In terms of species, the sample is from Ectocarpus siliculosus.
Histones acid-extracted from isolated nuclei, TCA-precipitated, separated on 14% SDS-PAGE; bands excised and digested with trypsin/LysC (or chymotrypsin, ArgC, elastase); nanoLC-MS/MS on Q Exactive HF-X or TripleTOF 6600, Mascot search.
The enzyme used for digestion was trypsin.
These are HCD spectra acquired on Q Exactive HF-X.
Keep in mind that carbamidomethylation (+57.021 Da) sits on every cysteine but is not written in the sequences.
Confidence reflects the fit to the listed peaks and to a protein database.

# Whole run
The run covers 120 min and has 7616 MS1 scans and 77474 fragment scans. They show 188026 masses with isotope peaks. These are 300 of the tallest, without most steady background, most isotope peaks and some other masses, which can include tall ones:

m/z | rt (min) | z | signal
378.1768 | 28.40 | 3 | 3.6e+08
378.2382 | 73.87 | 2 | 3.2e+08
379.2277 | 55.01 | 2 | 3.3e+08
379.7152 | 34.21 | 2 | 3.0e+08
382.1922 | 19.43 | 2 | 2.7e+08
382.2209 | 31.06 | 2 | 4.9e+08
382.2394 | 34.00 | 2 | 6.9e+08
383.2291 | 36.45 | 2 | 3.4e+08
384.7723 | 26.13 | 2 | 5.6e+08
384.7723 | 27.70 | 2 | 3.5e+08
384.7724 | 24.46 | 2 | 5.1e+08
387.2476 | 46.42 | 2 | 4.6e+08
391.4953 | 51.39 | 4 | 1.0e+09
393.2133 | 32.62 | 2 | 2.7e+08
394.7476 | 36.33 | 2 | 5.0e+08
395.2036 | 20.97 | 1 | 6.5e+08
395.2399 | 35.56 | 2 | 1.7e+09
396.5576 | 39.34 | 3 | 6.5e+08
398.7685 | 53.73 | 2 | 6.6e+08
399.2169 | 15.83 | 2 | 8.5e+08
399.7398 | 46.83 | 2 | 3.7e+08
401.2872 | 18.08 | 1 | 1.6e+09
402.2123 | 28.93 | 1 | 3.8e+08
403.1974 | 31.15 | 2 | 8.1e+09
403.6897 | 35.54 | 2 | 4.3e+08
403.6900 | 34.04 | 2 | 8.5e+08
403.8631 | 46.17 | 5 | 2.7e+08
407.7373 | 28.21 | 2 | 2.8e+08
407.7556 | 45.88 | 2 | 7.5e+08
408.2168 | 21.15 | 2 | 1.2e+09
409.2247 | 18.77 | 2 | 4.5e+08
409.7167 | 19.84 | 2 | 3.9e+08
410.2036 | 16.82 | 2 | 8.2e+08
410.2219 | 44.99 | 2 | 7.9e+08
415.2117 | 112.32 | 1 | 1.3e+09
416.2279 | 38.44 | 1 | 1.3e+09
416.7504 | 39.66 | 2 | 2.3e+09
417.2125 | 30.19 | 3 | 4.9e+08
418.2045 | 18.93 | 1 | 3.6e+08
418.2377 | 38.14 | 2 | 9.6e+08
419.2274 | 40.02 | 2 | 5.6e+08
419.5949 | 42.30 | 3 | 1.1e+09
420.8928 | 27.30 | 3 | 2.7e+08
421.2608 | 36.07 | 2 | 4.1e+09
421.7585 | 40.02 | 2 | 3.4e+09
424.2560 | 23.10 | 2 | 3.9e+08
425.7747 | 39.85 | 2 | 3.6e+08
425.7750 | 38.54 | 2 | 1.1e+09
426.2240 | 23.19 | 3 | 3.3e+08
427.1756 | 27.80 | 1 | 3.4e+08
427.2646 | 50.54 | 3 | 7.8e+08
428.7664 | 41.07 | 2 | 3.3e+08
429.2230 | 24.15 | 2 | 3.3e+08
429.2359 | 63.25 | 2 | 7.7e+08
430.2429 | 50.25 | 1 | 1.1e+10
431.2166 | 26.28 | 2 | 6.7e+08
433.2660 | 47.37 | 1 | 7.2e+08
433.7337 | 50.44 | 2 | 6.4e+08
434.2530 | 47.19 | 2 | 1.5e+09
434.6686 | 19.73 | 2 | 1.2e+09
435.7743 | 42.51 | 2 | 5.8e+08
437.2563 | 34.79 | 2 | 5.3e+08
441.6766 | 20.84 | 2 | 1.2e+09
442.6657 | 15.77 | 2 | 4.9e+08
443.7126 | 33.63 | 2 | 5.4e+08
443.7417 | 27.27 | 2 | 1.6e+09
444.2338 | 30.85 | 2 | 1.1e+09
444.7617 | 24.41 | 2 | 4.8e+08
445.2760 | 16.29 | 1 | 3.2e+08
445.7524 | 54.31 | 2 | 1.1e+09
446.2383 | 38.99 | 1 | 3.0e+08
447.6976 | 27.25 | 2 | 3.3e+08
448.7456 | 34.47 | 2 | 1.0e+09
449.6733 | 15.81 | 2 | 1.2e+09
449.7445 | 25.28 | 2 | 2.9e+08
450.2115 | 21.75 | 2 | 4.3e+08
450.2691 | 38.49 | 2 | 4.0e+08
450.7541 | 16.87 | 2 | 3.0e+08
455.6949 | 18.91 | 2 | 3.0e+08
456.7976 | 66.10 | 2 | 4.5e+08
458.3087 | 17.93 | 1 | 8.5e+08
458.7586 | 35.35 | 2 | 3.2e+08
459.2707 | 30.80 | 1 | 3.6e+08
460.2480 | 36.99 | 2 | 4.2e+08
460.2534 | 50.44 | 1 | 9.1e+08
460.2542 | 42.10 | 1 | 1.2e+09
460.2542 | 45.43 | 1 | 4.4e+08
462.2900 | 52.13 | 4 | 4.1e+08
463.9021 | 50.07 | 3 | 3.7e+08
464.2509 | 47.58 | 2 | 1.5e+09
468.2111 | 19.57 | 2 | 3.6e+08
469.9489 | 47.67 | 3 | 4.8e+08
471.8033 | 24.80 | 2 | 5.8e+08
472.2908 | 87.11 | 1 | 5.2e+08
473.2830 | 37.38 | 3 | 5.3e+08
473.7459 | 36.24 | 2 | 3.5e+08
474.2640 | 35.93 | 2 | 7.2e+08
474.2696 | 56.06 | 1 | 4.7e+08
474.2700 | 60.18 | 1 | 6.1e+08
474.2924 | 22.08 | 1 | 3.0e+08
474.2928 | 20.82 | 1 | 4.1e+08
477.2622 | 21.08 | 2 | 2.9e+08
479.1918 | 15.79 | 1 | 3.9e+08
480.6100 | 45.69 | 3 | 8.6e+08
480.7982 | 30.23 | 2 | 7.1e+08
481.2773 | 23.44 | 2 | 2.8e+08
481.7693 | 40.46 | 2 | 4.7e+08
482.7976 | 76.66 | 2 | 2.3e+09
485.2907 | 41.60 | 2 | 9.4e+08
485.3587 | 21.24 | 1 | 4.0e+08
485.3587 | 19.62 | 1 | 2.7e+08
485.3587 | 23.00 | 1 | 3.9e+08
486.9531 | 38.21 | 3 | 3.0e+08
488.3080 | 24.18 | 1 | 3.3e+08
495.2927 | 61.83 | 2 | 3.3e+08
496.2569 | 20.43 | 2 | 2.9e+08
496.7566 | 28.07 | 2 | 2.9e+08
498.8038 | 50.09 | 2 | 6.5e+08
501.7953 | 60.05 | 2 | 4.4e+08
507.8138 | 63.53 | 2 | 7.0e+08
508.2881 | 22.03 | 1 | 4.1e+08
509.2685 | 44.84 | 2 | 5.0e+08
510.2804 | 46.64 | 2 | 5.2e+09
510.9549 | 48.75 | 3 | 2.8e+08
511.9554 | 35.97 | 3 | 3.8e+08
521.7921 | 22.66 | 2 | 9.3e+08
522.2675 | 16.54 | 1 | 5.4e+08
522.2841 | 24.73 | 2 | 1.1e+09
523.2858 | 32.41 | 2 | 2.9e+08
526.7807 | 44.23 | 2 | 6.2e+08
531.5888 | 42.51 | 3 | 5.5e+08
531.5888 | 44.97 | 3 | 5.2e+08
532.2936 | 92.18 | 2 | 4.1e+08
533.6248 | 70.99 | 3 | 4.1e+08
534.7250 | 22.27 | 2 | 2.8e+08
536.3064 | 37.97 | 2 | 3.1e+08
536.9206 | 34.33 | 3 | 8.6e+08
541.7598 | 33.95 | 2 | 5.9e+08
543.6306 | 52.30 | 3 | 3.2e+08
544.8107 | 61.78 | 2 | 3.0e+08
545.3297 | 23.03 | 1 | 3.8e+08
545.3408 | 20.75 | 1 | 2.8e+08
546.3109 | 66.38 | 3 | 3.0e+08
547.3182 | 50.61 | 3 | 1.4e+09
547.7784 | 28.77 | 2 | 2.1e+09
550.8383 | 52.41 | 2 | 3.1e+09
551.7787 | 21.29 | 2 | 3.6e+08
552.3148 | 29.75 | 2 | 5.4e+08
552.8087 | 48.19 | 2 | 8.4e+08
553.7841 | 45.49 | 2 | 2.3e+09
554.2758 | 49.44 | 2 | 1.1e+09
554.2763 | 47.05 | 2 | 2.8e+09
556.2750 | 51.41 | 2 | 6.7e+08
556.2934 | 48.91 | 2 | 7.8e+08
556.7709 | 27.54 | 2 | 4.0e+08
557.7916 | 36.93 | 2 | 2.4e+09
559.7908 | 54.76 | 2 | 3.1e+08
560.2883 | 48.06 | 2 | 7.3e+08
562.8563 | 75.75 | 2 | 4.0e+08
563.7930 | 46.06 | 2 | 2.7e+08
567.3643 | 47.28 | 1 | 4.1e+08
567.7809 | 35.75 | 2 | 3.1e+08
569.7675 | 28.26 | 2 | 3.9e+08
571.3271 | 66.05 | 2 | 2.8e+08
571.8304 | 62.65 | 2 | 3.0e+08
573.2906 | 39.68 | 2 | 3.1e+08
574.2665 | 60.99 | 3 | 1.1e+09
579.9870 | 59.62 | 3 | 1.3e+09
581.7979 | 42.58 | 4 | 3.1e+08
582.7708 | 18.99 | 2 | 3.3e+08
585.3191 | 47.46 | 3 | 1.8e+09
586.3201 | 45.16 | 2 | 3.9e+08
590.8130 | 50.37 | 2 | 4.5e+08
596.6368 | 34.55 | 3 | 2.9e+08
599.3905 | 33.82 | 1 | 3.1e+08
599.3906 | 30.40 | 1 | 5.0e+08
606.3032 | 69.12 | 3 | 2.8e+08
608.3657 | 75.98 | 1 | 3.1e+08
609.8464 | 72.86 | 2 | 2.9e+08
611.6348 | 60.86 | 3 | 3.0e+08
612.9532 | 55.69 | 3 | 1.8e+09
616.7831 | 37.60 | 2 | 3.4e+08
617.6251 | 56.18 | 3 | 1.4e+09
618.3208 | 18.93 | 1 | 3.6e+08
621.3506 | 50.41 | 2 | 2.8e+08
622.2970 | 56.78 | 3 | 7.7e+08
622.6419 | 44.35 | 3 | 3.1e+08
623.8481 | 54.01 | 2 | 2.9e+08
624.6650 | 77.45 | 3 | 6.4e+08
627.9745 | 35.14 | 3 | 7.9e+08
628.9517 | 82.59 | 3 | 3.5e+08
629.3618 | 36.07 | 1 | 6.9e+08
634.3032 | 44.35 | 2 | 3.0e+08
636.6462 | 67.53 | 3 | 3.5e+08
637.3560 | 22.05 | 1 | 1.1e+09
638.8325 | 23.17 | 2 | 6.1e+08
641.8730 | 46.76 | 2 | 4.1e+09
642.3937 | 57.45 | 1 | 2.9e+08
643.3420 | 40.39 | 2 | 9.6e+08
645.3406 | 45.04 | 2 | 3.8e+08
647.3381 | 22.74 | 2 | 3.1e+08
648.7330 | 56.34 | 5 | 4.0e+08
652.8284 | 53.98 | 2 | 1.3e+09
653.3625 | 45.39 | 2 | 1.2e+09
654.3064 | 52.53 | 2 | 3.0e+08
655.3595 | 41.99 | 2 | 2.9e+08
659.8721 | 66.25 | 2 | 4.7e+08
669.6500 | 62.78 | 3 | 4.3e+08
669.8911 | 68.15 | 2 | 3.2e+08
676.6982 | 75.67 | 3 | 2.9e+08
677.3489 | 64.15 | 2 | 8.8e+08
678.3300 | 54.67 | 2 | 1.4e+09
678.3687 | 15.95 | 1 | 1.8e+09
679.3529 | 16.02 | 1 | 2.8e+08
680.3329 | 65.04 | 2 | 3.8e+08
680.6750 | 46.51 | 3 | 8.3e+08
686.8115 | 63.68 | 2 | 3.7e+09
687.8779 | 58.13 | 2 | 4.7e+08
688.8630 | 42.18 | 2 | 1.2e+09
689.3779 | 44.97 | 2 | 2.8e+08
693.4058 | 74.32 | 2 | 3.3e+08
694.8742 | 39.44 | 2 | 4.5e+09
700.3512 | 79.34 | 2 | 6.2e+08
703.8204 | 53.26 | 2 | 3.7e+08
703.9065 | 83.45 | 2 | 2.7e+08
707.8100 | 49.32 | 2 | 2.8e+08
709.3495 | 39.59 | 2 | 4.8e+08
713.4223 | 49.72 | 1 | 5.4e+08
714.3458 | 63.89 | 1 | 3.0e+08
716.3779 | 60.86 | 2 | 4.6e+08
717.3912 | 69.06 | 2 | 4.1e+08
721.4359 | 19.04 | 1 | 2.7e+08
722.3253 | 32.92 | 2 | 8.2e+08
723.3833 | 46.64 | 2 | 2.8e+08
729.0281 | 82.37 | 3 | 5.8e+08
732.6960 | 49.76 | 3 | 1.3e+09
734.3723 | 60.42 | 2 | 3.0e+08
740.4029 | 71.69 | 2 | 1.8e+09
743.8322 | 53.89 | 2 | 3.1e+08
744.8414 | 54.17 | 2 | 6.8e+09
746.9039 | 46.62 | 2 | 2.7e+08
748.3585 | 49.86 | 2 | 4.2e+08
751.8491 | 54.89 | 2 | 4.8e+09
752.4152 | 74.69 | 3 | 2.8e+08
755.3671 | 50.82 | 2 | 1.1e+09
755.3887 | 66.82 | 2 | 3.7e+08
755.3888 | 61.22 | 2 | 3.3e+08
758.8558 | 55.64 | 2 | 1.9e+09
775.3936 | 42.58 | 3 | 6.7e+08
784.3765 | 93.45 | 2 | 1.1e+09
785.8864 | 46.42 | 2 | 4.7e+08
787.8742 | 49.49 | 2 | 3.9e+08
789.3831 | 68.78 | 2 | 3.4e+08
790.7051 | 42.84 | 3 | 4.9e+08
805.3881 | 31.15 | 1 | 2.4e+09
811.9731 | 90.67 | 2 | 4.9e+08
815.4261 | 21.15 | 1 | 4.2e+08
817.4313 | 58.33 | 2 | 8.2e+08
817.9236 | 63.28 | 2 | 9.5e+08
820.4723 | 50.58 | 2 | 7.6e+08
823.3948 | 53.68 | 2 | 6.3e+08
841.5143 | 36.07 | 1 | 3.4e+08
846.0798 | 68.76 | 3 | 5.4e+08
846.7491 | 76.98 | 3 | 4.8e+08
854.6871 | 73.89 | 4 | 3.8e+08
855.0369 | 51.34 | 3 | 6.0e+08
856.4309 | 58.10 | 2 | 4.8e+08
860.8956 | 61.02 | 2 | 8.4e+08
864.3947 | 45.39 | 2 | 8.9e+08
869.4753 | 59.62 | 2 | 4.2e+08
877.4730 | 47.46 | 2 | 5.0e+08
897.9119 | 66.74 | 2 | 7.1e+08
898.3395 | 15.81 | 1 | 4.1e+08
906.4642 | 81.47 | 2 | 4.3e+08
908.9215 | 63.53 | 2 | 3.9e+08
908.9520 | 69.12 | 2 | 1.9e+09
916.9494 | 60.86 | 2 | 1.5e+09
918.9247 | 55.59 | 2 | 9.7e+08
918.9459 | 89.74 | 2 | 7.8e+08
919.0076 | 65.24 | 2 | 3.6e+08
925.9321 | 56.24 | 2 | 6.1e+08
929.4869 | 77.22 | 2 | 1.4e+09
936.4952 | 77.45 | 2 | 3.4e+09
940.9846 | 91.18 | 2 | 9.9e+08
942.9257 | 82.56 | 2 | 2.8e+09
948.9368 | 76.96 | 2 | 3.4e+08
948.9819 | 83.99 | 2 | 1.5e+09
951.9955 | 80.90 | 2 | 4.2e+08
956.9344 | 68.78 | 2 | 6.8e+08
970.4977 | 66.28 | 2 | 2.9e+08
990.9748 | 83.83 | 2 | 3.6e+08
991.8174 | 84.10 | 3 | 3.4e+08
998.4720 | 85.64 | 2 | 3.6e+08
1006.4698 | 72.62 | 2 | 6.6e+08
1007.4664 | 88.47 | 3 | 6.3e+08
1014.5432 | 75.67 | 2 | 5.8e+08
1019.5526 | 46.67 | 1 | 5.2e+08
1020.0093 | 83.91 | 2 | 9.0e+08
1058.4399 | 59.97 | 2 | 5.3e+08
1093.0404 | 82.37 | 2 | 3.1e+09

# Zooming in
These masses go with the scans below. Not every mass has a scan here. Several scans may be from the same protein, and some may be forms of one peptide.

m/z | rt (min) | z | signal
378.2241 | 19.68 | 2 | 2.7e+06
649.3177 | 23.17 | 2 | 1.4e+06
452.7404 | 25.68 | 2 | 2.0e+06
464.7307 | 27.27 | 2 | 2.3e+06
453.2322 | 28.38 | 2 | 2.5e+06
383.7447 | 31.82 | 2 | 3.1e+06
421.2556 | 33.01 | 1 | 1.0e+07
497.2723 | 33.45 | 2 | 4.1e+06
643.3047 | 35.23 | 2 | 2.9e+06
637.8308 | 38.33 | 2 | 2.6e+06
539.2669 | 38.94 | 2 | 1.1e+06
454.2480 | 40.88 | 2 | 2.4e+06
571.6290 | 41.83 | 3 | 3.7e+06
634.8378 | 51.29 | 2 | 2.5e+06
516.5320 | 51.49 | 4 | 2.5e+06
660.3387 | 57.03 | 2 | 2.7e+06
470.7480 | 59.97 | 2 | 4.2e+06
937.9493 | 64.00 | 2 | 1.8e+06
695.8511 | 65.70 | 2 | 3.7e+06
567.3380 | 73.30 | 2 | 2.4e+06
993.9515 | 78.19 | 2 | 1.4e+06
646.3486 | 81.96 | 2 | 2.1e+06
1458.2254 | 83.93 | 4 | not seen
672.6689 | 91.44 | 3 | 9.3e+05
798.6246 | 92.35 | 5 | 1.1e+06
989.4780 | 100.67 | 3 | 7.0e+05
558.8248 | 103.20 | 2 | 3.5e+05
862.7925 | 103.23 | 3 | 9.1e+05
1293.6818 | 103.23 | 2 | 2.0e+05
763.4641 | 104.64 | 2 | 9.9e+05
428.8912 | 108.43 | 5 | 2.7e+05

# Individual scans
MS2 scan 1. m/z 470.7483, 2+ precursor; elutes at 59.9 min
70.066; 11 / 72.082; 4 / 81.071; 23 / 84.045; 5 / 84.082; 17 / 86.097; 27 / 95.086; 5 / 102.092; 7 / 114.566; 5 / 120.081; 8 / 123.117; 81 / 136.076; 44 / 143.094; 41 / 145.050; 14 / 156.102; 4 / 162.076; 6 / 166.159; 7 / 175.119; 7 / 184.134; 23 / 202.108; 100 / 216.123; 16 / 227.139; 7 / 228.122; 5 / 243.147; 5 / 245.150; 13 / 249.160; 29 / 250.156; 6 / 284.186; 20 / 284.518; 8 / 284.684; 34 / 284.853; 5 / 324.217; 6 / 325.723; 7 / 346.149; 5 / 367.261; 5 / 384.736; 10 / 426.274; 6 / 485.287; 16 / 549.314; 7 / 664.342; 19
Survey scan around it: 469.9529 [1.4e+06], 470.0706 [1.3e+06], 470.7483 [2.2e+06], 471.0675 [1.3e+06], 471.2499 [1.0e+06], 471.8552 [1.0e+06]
Peak identities:
86.097 immonium L/I
120.081 immonium F
136.076 immonium Y
175.119 y1
249.160 a2
549.314 y4
664.342 y5
Candidate: YIDIFNR
Conf.: confident, 98%

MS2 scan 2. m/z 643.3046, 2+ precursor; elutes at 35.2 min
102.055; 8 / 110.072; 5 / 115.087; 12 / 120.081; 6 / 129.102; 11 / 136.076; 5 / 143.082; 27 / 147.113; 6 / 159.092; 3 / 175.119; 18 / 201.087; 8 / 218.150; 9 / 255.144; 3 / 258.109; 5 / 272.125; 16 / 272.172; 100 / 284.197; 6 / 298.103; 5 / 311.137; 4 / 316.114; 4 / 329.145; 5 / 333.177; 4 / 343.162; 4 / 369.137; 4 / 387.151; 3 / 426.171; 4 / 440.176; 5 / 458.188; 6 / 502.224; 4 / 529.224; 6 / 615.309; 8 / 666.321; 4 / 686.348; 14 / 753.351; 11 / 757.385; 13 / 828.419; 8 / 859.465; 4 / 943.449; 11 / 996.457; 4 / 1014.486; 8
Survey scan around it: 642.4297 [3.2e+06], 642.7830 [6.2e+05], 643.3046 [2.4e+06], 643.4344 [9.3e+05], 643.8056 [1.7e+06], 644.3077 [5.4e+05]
Peak identities:
102.055 immonium E
115.087 a2
143.082 b2
175.119 y1
201.087 int. AE
255.144 y2-NH3
258.109 int. ADA
272.125 b3
272.172 y2
298.103 int. EAD-H2O
316.114 int. EAD
329.145 int. ADAA
343.162 b4
387.151 int. AEAD
440.176 b5-H2O
458.188 b5
502.224 y4
529.224 b6
615.309 y5
686.348 y6
757.385 y7
828.419 y8
943.449 y9
1014.486 y10
Candidate: AAEADAAAIDDPR
Conf.: confident, 99%

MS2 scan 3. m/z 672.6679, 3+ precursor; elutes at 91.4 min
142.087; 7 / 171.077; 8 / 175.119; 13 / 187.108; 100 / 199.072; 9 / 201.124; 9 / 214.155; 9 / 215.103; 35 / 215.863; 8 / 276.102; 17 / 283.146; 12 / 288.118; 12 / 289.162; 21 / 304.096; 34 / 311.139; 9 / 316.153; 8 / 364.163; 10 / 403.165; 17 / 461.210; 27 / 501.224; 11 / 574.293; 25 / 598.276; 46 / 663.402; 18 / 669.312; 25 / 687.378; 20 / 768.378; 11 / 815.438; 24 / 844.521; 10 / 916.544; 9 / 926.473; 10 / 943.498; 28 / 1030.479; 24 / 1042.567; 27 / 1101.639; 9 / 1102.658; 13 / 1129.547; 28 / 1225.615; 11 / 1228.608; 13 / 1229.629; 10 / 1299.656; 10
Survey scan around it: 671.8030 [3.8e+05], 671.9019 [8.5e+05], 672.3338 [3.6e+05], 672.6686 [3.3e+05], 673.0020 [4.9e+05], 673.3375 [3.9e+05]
Peak identities:
187.108 a2
201.124 int. VT
215.103 b2
288.118 int. SEA
316.153 b3
364.163 y3
501.224 y4
598.276 y5
669.312 y6
768.378 y7
1030.479 y9
1129.547 y10
1228.608 y11
1299.656 y12
Candidate: DVTSEALAVVDFVAPHCGK with an M+1 precursor
Conf.: fairly confident, 90%

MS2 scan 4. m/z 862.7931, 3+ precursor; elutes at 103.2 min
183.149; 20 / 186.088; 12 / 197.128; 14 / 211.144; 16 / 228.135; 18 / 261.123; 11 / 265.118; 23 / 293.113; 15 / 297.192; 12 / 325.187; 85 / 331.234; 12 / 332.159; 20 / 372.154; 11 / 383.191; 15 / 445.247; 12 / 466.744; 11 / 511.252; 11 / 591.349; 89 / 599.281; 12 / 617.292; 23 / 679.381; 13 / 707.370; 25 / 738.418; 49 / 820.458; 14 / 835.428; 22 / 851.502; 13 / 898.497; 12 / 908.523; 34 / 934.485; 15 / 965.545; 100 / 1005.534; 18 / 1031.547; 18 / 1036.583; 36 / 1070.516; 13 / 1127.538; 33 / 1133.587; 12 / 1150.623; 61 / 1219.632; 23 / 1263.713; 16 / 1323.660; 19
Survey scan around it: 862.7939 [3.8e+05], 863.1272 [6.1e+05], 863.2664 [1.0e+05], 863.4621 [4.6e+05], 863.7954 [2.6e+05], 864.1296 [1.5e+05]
Peak identities:
183.149 int. PL-CO
186.088 int. NA
197.128 int. PV
211.144 int. PL
228.135 int. LN
261.123 int. YP
265.118 a2
293.113 b2
325.187 int. PLN
331.234 y3
332.159 int. PYA
372.154 b3-H2O
383.191 int. PLGD
445.247 int. PYAI
511.252 int. PLGDAG
591.349 y5
599.281 b5-H2O
617.292 b5
738.418 y6
851.502 y7
908.523 y8
965.545 y9
1036.583 y10
1070.516 b10
1127.538 b11
1150.623 y11
1263.713 y12
1323.660 b13
Candidate: EYPLNPLGDAGPVINAGGLFPYAIK
Conf.: confident, 99%

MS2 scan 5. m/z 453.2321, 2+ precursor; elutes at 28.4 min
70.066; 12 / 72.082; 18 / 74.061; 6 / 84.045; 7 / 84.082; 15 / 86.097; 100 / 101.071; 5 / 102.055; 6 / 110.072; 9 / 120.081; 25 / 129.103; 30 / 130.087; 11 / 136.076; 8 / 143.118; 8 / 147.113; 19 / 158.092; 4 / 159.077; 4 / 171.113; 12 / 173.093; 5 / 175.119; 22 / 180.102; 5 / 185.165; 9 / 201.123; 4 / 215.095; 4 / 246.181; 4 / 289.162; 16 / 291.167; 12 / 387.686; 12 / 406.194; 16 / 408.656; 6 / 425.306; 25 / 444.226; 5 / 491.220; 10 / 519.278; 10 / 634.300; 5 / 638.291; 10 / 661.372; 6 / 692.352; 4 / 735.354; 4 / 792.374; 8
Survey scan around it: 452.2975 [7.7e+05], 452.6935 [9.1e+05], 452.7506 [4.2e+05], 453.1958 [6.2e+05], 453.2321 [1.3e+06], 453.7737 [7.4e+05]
Peak identities:
74.061 immonium T
84.082 immonium K-NH3
86.097 immonium L/I
129.103 y1-H2O
130.087 y1-NH3
143.118 a2
147.113 y1
159.077 int. GT
171.113 b2
291.167 y3
387.686 y8-H2O++
406.194 y4
444.226 prec-H2O++
519.278 y5
634.300 y6
735.354 y7
792.374 y8
Candidate: LGTDIN[+0.9840]GSK
Conf.: confident, 99%

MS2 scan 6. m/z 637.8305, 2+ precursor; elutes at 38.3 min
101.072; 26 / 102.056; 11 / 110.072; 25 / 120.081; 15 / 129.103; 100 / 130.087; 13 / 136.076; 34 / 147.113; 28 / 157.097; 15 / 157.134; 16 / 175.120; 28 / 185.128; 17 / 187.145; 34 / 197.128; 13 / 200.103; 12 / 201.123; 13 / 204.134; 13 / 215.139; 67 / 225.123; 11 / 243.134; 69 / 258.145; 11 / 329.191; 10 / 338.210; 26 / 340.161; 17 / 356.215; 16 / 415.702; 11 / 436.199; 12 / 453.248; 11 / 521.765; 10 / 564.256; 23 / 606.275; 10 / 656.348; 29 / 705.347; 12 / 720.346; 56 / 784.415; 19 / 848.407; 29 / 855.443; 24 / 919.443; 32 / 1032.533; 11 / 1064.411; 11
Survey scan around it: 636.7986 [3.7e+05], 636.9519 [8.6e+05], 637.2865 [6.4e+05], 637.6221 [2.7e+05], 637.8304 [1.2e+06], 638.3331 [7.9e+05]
Peak identities:
101.072 immonium Q
102.056 a1
129.103 int. GV-CO
157.097 int. GV
157.134 int. LA-CO
175.120 y1
185.128 int. LA
200.103 int. AQ
215.139 a2
225.123 b2-H2O
243.134 b2
338.210 b3-H2O
356.215 b3
436.199 y3
564.256 y4
656.348 y6-CH4SO
720.346 y6
848.407 y7
855.443 y8-CH4SO
919.443 y8
1032.533 y9
Candidate: ELLAQGVQM[+15.9949]NR
Conf.: confident, 99%

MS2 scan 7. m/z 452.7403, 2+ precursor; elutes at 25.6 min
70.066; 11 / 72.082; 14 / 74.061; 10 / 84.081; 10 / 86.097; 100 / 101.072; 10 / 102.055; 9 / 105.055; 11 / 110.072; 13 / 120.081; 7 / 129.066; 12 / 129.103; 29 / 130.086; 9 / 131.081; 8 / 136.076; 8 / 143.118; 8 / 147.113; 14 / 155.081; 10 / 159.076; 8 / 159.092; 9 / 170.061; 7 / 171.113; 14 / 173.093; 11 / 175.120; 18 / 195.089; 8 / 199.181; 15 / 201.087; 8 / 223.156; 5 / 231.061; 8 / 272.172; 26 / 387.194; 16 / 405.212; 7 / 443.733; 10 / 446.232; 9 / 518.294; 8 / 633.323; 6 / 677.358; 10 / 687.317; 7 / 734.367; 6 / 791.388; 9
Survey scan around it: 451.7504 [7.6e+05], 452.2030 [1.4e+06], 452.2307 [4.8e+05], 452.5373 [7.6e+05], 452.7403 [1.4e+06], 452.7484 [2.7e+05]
Relative to scan 5, this peptide measures about 0.98 Da lighter. The peaks in common include that scan's b2 and y1. Moved by the same mass: that scan's y4 to 405.212, y5 to 518.294, y6 to 633.323, y7 to 734.367, y8 to 791.388.
Peak identities:
74.061 immonium T
84.081 immonium K-NH3
86.097 immonium L/I
129.103 y1-H2O
130.086 y1-NH3
143.118 a2
147.113 y1
171.113 b2
387.194 b4
405.212 y4
443.733 prec-H2O++
518.294 y5
633.323 y6
734.367 y7
791.388 y8
Candidate: LGTDINGSK
Conf.: confident, 99%

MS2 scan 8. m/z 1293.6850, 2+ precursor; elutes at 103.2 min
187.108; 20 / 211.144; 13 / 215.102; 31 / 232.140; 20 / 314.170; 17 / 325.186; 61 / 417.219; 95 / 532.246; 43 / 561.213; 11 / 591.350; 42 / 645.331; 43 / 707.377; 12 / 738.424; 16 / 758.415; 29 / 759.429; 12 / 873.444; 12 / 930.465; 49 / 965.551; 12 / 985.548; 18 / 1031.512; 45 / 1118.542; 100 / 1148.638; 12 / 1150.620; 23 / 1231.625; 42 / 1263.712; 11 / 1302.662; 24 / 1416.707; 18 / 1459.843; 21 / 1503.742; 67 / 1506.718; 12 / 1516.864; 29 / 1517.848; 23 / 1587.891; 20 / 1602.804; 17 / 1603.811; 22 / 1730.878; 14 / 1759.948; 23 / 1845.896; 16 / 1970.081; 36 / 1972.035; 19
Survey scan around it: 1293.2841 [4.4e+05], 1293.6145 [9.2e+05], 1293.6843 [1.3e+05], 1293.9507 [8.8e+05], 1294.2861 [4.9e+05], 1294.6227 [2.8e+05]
The same neutral mass as scan 4, in a different charge state and at about the same time. Recurring here: that scan's y5, y6, y9, y11 and y12.
Peak identities:
325.186 int. PLN
591.350 y5
738.424 y6
965.551 y9
985.548 y20++
1150.620 y11
1263.712 y12
1459.843 y14
1516.864 y15
1587.891 y16
1603.811 b16-H2O
1759.948 y18
1970.081 y20
Candidate: EYPLNPLGDAGPVINAGGLFPYAIK
Conf.: fairly confident, 90%

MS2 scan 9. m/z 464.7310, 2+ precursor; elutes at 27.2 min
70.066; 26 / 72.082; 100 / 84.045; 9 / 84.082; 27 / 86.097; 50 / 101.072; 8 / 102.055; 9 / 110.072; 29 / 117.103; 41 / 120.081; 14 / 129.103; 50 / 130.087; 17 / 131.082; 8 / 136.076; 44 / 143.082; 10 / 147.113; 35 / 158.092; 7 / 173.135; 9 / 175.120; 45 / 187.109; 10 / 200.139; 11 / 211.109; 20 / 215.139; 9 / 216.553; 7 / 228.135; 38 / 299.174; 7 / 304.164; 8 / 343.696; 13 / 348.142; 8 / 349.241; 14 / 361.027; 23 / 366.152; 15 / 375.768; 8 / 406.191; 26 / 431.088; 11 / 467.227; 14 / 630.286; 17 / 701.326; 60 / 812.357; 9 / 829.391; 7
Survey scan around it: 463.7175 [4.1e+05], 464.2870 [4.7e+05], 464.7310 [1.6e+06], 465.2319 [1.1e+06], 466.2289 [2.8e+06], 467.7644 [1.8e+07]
Peak identities:
72.082 immonium V
84.045 immonium E-H2O
101.072 immonium Q
102.055 immonium E
136.076 immonium Y
158.092 y1-NH3
175.120 y1
200.139 a2
211.109 b2-NH3
228.135 b2
299.174 b3
304.164 y2
406.191 y6-H2O++
467.227 y3
630.286 y4
701.326 y5
812.357 y6-NH3
829.391 y6
Candidate: VQAYYER
Conf.: confident, 99%

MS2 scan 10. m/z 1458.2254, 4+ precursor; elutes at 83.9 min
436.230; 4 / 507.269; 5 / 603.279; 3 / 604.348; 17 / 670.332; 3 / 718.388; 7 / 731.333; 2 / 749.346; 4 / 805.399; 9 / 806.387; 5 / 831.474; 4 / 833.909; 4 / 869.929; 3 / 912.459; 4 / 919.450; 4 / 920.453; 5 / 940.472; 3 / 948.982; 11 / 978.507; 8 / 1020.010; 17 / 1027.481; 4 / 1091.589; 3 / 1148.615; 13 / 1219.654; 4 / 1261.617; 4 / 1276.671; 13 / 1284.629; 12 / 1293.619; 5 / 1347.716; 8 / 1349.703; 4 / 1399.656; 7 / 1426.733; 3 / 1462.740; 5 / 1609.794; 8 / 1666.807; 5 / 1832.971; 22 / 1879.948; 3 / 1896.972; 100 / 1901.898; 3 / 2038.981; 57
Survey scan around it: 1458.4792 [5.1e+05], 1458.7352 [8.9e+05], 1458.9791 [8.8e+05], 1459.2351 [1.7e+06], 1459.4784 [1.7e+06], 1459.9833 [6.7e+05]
Peak identities: nothing assigned
Candidate: none found

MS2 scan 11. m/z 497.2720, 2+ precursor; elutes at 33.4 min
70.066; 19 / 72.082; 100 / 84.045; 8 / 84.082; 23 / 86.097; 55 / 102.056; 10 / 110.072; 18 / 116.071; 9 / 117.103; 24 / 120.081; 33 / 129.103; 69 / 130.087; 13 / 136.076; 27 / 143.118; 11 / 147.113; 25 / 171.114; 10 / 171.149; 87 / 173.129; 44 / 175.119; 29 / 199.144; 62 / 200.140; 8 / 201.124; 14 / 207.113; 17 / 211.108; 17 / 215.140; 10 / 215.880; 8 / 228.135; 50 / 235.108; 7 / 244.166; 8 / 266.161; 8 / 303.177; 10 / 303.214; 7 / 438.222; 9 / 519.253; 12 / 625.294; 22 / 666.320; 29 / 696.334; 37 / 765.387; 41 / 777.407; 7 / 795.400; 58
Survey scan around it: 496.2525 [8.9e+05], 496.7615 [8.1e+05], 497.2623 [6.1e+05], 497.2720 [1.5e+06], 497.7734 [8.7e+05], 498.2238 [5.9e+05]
Peak identities:
72.082 immonium V
84.045 immonium E-H2O
102.056 immonium E
136.076 immonium Y
171.149 a2
175.119 y1
199.144 b2
625.294 y5
696.334 y6
795.400 y7
Candidate: VVVAESYAR
Conf.: confident, 99%

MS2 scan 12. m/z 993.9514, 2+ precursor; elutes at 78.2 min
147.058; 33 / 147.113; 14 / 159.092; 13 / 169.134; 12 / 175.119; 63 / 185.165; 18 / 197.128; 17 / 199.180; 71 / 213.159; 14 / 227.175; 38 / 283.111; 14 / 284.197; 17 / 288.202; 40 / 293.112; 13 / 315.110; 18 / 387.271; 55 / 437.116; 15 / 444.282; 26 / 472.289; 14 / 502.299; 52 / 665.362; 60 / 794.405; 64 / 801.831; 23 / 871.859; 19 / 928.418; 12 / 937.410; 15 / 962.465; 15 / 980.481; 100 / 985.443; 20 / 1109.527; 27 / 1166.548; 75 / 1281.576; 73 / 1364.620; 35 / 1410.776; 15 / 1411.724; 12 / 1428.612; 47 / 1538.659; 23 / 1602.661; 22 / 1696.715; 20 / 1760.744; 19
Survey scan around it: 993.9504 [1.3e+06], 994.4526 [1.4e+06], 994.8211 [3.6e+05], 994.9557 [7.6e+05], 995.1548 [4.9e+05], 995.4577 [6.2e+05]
Peak identities: nothing assigned
Candidate: unidentified

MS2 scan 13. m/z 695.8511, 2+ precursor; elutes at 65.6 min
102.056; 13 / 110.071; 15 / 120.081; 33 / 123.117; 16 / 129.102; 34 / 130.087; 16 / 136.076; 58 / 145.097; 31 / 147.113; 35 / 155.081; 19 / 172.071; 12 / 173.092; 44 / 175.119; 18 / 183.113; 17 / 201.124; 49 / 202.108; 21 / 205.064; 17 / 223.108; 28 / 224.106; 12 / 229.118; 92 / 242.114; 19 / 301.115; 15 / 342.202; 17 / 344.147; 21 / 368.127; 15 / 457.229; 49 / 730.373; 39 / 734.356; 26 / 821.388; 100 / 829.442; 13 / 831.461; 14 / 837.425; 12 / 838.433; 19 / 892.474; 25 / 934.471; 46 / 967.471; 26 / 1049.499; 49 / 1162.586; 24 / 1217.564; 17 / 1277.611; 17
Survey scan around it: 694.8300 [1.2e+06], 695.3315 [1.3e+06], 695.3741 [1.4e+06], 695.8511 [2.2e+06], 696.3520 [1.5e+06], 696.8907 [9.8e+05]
Peak identities:
102.056 immonium E
129.102 y1-H2O
130.087 y1-NH3
147.113 y1
201.124 a2
229.118 b2
342.202 b3
344.147 int. DLD
457.229 b4
734.356 y6
821.388 y7
934.471 y8
1049.499 y9
1162.586 y10
1277.611 y11
Candidate: LDLDISSEELEK
Conf.: confident, 99%

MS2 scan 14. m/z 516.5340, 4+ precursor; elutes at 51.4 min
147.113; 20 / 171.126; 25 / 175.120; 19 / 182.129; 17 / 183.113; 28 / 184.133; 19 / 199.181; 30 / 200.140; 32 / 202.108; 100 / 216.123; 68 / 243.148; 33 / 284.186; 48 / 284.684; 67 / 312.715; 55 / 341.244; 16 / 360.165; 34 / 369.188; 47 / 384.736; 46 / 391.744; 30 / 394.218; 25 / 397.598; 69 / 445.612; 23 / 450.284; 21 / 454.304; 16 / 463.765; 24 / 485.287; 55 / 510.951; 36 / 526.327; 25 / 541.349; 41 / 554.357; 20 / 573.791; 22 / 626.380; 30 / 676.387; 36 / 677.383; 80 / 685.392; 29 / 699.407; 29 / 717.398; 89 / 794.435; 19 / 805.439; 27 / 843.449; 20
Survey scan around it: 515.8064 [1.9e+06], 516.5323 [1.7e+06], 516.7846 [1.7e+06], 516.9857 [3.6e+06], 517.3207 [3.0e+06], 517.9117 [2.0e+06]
Peak identities:
147.113 y1
200.140 a2
510.951 y14+++
717.398 y13++
794.435 y15++
843.449 b15-H2O++
Candidate: QVFTGPPENIRDHVIAAAK
Conf.: tentative, 50%

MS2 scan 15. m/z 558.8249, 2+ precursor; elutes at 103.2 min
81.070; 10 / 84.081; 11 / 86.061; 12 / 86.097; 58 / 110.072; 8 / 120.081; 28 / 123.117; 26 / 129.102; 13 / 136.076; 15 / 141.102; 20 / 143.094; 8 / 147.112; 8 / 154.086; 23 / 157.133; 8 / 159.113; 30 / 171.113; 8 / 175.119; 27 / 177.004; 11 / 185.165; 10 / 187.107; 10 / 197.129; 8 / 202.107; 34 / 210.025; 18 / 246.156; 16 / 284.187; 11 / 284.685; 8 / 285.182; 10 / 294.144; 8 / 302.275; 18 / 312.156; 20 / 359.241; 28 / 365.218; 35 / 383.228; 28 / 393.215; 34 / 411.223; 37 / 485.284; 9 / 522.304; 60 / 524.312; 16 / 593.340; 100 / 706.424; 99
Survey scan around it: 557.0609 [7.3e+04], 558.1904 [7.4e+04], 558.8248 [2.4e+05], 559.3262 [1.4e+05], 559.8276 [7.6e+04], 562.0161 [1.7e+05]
Peak identities:
86.097 immonium L/I
136.076 immonium Y
159.113 int. SV-CO
175.119 y1
187.107 int. SV
197.129 a2
246.156 y2
294.144 b3-H2O
312.156 b3
359.241 y3
383.228 a4
393.215 b4-H2O
411.223 b4
522.304 y4
524.312 b5
593.340 y5
706.424 y6
Candidate: [-17.0265]-QLSVLAYIAR
Conf.: confident, 99%

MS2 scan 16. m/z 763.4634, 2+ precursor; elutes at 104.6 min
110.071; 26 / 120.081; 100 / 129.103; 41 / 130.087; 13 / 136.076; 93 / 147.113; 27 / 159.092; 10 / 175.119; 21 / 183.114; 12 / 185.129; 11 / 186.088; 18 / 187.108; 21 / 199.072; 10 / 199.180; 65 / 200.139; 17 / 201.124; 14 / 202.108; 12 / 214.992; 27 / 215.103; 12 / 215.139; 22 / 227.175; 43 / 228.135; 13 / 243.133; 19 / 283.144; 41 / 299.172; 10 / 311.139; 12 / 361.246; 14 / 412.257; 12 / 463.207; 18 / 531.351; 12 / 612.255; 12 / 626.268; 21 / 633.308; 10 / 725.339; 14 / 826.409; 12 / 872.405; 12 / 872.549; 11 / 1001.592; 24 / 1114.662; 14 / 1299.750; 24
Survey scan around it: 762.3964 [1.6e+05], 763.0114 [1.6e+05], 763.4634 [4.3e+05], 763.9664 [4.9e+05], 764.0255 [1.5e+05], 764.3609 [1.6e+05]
Peak identities:
129.103 y1-H2O
130.087 y1-NH3
147.113 y1
199.180 a2
227.175 b2
299.172 int. LAN
361.246 y3
412.257 b4
531.351 y5
872.549 y8
1001.592 y9
1114.662 y10
1299.750 y12
Candidate: LLANLEDLLAVTLK
Conf.: confident, 99%

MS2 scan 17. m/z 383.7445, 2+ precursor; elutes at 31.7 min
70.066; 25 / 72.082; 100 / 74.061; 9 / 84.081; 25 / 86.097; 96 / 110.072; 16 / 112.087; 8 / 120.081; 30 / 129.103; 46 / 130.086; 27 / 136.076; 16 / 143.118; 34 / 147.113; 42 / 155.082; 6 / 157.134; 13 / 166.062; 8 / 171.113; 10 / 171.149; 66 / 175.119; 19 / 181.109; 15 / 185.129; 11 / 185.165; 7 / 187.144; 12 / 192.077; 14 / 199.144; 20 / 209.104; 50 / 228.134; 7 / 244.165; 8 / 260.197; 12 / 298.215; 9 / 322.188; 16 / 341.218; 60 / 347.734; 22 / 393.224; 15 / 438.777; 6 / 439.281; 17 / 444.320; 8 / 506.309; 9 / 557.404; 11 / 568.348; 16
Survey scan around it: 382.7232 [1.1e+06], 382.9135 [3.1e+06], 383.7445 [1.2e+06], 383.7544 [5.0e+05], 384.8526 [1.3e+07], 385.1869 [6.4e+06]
Peak identities:
70.066 immonium P
72.082 immonium V
84.081 immonium K-NH3
86.097 immonium L/I
129.103 y1-H2O
130.086 y1-NH3
147.113 y1
171.149 a2
199.144 b2
228.134 y4++
244.165 y2
341.218 y3
568.348 y5
Candidate: VVLNPPK
Conf.: fairly confident, 90%

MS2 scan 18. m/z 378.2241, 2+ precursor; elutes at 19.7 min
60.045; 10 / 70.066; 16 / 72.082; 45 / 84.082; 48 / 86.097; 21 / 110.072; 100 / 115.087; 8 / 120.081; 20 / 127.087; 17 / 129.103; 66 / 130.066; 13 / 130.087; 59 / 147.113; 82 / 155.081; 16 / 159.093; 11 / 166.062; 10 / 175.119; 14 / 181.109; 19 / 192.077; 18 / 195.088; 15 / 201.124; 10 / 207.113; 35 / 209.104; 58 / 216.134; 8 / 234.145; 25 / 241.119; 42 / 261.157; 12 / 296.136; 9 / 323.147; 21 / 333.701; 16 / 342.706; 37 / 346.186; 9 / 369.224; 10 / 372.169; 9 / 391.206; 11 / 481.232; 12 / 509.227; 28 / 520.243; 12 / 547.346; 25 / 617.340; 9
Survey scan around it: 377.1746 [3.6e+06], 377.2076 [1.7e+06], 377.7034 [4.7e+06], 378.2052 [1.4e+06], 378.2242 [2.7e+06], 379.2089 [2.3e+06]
Peak identities:
60.045 immonium S
84.082 immonium K-NH3
86.097 immonium L/I
110.072 immonium H
129.103 y1-H2O
130.087 y1-NH3
147.113 y1
181.109 a2
201.124 int. SI
209.104 b2
216.134 y2-H2O
234.145 y2
296.136 b3
333.701 y6-H2O++
342.706 y6++
369.224 prec-H2O++
391.206 b4-H2O
547.346 y5
Candidate: AHSIISK
Conf.: confident, 99%

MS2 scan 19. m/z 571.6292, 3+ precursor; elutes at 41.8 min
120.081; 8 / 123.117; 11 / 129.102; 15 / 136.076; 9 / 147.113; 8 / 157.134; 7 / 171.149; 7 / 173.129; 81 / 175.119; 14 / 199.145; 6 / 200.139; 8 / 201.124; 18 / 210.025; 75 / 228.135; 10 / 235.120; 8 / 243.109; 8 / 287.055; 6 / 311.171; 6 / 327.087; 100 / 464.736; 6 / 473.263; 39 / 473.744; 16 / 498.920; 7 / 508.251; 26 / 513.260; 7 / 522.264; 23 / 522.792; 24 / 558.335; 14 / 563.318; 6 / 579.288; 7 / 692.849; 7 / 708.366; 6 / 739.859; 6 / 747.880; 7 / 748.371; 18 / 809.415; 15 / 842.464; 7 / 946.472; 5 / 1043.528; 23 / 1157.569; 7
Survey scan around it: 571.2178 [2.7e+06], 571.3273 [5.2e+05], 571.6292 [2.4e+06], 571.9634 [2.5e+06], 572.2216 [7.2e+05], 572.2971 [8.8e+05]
Peak identities:
136.076 immonium Y
173.129 a2
175.119 y1
200.139 int. NI-CO
201.124 b2
228.135 int. NI
235.120 int. PH
243.109 int. QN
311.171 b3-H2O
464.736 y7-H2O++
473.744 y7++
513.260 y8-H2O++
522.264 y8++
579.288 y9++
692.849 y11++
708.366 y5
747.880 y12-H2O++
748.371 y12-NH3++
809.415 y6
946.472 y7
1043.528 y8
1157.569 y9
Candidate: SLQNINPHTQEYIR
Conf.: confident, 99%

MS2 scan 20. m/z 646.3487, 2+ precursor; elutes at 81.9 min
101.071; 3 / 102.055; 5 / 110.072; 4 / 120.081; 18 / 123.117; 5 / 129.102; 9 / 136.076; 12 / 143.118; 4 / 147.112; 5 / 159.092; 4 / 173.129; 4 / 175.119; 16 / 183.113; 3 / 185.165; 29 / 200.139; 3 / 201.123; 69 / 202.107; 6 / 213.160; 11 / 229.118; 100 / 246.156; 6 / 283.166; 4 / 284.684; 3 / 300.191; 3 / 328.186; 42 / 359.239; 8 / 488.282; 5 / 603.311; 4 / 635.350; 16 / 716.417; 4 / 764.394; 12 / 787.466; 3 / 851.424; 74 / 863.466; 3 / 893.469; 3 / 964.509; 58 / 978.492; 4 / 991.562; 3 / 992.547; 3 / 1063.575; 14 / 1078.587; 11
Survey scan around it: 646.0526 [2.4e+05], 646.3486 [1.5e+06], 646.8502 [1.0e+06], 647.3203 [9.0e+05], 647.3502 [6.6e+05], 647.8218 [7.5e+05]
Peak identities:
102.055 immonium E
120.081 immonium F
175.119 y1
185.165 int. LV-CO
201.123 a2
213.160 int. LV
229.118 b2
246.156 y2
300.191 a3
328.186 b3
359.239 y3
488.282 y4
635.350 y5
764.394 y6
851.424 y7
964.509 y8
1063.575 y9
Candidate: DLVISEFEIAR
Conf.: confident, 99%

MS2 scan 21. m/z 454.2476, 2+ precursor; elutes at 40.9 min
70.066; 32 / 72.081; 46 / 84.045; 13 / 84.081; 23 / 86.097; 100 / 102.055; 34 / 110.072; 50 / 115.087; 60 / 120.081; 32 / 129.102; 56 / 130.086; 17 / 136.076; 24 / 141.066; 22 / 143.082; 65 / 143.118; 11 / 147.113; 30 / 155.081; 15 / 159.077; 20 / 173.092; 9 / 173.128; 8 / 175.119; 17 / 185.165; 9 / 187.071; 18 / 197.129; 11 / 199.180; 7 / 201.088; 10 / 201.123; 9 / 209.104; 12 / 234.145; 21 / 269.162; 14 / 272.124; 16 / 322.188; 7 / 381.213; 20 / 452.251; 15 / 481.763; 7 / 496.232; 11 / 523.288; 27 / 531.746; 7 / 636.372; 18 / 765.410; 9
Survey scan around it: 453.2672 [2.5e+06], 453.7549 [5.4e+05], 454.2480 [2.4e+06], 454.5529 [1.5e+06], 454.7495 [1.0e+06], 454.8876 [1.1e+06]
Peak identities:
84.045 immonium E-H2O
84.081 immonium K-NH3
86.097 immonium L/I
102.055 immonium E
115.087 a2
120.081 immonium F
129.102 y1-H2O
130.086 y1-NH3
143.082 b2
147.113 y1
173.092 int. AE-CO
201.088 int. AE
234.145 y2
272.124 b3
381.213 y3
452.251 y4
523.288 y5
636.372 y6
765.410 y7
Candidate: AAELAAFSK
Conf.: confident, 99%

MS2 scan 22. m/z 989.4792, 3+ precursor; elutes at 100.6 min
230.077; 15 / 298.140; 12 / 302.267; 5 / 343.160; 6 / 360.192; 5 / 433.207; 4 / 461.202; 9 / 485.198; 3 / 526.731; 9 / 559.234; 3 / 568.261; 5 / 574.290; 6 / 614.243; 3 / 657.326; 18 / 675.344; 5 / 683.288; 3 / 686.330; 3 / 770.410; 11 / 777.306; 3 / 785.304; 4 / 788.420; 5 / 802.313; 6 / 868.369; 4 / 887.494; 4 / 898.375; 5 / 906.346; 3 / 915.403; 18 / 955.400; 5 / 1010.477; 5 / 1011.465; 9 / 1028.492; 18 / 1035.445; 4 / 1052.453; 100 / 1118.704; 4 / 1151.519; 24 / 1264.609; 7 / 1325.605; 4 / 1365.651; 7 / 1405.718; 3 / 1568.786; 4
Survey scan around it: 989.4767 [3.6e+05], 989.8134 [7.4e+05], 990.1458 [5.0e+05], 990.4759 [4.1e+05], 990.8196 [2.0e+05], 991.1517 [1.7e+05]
Peak identities:
230.077 b2
298.140 int. PAE
343.160 b3
461.202 int. PAEY
485.198 int. PSNAD
526.731 y9++
559.234 b5
568.261 y4
574.290 int. PAEYL
614.243 int. PSNADE
683.288 y5
802.313 b7
868.369 y7
898.375 b8-NH3
915.403 b8
955.400 y8
1010.477 b9-H2O
1011.465 b9-NH3
1028.492 b9
1052.453 y9
1151.519 y10
1264.609 y11
1365.651 y12
Candidate: DNIDTDQIIPAEYLTLVPSNADEYEK
Conf.: confident, 99%

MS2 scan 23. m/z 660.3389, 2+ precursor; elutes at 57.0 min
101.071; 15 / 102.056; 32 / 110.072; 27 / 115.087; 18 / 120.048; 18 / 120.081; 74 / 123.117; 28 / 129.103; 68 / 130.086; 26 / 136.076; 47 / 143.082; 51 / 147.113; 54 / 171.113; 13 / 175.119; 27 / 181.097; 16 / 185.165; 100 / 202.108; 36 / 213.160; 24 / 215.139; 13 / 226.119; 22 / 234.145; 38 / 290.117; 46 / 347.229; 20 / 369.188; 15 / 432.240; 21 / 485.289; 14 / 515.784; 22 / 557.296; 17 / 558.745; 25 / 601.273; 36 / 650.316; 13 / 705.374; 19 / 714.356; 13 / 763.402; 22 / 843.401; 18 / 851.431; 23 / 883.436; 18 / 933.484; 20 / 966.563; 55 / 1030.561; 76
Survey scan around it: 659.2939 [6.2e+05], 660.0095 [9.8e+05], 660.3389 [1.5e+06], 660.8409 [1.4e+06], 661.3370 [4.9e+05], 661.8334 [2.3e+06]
Peak identities: nothing assigned
Candidate: no confident match

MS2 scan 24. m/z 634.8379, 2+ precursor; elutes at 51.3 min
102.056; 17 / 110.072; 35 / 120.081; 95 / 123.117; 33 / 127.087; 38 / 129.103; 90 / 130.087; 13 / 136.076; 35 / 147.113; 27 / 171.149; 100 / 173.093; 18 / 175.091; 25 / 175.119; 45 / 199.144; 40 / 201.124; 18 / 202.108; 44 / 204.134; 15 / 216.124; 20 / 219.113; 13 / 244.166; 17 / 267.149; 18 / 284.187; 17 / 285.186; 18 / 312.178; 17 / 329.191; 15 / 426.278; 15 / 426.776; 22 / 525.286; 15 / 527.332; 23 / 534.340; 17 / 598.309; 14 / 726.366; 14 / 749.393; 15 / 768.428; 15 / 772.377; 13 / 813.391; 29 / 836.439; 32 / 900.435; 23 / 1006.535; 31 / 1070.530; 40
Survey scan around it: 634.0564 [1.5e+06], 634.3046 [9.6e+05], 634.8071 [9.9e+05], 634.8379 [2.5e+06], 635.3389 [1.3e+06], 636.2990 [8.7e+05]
Peak identities:
136.076 immonium Y
171.149 a2
175.119 y1
199.144 b2
598.309 y4
726.366 y5
749.393 y6-CH4SO
813.391 y6
1006.535 y9-CH4SO
1070.530 y9
Candidate: VVGSLSQYM[+15.9949]IR
Conf.: confident, 99%

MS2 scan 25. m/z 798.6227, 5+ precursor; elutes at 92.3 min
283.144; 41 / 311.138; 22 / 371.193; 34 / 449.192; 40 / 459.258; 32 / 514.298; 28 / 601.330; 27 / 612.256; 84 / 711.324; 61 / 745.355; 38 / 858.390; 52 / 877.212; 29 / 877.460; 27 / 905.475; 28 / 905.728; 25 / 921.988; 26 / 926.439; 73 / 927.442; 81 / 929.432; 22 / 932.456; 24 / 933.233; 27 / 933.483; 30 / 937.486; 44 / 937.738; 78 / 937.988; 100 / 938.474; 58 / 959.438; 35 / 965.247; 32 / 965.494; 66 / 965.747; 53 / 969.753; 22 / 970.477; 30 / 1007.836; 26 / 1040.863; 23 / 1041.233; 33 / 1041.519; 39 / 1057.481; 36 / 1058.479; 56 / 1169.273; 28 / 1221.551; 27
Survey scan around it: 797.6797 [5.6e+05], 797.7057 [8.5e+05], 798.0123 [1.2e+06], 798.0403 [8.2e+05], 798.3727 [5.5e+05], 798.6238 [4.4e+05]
Peak identities: nothing assigned
Candidate: no confident match

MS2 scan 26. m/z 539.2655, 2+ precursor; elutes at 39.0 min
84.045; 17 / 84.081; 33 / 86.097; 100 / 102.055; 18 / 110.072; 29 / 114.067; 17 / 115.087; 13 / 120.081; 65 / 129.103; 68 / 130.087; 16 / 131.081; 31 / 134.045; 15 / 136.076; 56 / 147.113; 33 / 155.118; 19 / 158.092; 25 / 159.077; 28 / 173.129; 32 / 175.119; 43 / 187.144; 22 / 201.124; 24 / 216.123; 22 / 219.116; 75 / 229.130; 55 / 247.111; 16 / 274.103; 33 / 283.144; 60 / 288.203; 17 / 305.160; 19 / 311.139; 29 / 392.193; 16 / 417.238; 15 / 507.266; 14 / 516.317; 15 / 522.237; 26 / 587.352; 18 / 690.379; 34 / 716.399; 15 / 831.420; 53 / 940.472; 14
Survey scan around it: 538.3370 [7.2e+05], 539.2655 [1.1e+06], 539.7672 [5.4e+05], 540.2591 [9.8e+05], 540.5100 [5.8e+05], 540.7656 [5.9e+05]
Peak identities:
84.045 immonium E-H2O
86.097 immonium L/I
102.055 immonium E
158.092 y1-NH3
175.119 y1
219.116 a2
247.111 b2
288.203 y2
507.266 prec-CH4SO++
516.317 y4
587.352 y5
716.399 y6
831.420 y7
Candidate: M[+15.9949]VDEAVELR
Conf.: confident, 99%

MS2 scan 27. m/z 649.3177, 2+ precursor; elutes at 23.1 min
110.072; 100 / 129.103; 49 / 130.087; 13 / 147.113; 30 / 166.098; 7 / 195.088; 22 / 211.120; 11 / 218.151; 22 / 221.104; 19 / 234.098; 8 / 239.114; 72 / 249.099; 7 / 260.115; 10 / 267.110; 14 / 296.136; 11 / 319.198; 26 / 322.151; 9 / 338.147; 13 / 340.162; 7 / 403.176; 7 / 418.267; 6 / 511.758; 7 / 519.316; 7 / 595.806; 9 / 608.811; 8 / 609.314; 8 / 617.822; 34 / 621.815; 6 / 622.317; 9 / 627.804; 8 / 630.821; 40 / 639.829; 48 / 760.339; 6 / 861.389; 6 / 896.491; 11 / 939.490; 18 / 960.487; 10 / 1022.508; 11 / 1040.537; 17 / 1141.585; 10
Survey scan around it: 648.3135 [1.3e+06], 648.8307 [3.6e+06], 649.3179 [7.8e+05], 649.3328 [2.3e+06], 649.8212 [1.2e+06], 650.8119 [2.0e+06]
Peak identities: nothing assigned
Candidate: unknown

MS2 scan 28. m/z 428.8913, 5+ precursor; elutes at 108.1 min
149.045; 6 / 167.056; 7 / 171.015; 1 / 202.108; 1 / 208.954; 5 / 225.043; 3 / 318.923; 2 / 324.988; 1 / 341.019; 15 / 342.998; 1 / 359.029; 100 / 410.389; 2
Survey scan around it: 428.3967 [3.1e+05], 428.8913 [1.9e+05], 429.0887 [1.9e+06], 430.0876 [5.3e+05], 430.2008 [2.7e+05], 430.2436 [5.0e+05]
Peak identities: nothing assigned
Candidate: no peptide assigned

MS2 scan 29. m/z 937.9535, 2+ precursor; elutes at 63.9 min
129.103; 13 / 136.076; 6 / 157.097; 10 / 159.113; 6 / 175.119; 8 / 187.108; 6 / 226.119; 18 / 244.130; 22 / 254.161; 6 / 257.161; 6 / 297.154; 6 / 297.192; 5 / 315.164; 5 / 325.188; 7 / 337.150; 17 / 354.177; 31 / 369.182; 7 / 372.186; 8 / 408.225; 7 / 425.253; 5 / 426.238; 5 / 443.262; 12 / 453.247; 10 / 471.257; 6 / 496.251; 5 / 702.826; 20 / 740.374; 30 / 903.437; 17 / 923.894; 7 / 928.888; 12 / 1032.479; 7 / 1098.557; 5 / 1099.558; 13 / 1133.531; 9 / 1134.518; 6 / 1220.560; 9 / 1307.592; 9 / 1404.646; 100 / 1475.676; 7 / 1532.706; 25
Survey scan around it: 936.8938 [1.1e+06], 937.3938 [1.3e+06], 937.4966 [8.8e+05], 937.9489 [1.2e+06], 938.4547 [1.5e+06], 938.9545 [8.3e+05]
Peak identities: nothing assigned
Candidate: unidentified

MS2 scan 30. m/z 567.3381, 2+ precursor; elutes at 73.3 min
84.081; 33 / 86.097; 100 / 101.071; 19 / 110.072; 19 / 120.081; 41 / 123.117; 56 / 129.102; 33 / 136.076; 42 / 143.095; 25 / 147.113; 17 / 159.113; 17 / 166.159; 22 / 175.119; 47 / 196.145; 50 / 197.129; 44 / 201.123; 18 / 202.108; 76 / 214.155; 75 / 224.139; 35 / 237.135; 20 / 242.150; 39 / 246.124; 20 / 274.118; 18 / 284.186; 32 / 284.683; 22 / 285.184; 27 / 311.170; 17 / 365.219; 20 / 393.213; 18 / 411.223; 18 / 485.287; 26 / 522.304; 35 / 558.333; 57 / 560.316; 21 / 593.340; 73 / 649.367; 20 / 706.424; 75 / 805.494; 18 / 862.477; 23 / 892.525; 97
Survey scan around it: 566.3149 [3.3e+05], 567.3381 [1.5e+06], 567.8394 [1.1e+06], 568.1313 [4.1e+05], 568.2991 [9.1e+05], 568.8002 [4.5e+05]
Relative to scan 15, the neutral mass is about 17.03 Da heavier. Shared peaks include that scan's y1, y4, y5 and y6.
Peak identities:
86.097 immonium L/I
101.071 a1
136.076 immonium Y
175.119 y1
201.123 int. LS
214.155 a2
224.139 b2-H2O
242.150 b2
311.170 b3-H2O
411.223 b4-NH3
522.304 y4
558.333 prec-H2O++
593.340 y5
706.424 y6
805.494 y7
892.525 y8
Candidate: QLSVLAYIAR
Conf.: confident, 99%

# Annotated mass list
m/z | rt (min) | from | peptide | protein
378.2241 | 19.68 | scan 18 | AHSIISK | EIF3c
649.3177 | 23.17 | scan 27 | no label | -
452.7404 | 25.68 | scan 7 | LGTDINGSK | TIM22
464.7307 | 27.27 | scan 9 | VQAYYER | EIF3c
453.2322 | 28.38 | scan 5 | LGTDIN[+0.9840]GSK | TIM22
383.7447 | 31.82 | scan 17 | VVLNPPK | TIM22
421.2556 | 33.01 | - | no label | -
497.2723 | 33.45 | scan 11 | VVVAESYAR | 3-isopropylmalate dehydratase (D8LRK8)
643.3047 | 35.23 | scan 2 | AAEADAAAIDDPR | 3-isopropylmalate dehydratase (D8LRK8)
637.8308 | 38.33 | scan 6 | ELLAQGVQM[+15.9949]NR | EIF3c
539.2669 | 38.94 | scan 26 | M[+15.9949]VDEAVELR | IGPS
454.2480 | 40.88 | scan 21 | AAELAAFSK | IGPS
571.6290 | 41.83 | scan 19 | SLQNINPHTQEYIR | EIF3c
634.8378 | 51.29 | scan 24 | VVGSLSQYM[+15.9949]IR | EIF3c
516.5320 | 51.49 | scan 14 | QVFTGPPENIRDHVIAAAK (uncertain) | EIF3c, if the peptide is right
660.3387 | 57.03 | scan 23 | no label | -
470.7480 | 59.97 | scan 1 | YIDIFNR | EIF3c
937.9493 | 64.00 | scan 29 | no label | -
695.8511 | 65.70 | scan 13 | LDLDISSEELEK | EIF3c
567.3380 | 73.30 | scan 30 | QLSVLAYIAR | EIF3c
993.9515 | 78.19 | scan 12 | no label | -
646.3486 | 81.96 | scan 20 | DLVISEFEIAR | IGPS
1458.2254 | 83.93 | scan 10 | no label | -
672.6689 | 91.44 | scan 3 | DVTSEALAVVDFVAPHCGK with an M+1 precursor | -
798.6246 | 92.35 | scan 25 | no label | -
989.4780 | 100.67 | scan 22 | DNIDTDQIIPAEYLTLVPSNADEYEK | 3-isopropylmalate dehydratase (D8LRK8)
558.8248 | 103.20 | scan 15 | [-17.0265]-QLSVLAYIAR | EIF3c
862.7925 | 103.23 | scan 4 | EYPLNPLGDAGPVINAGGLFPYAIK | 3-isopropylmalate dehydratase (D8LRK8)
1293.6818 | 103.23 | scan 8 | EYPLNPLGDAGPVINAGGLFPYAIK | 3-isopropylmalate dehydratase (D8LRK8)
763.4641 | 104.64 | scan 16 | LLANLEDLLAVTLK | EIF3c
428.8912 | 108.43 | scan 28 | no label | -

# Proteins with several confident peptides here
- Scans 1, 6, 9, 13, 15, 16, 18, 19, 24 and 30: 9 peptides of Eukaryotic translation initiation factor 3 subunit C (EIF3c, D8LM18). These scans cover residues 115-128, 331-342, 364-373, 469-479, 487-500, 515-521, 704-714, 777-783 and 877-883 of its 1029 residues. Scan 14 may belong here too.
- Scans 2, 4, 8, 11 and 22: 4 peptides of 3-isopropylmalate dehydratase (Esi_0069_0026, D8LRK8). These scans cover residues 50-62, 85-110, 166-174 and 222-246 of its 255 residues.
- Scans 5, 7 and 17: 2 peptides of Mitochondrial import inner membrane translocase subunit TIM22 (TIM22, D7FZK2). These scans cover residues 46-52 and 133-141 of its 162 residues.
- Scans 20, 21 and 26: 3 peptides of indole-3-glycerol-phosphate synthase (IGPS, D7FHD7). These scans cover residues 140-150, 171-179 and 213-221 of its 313 residues.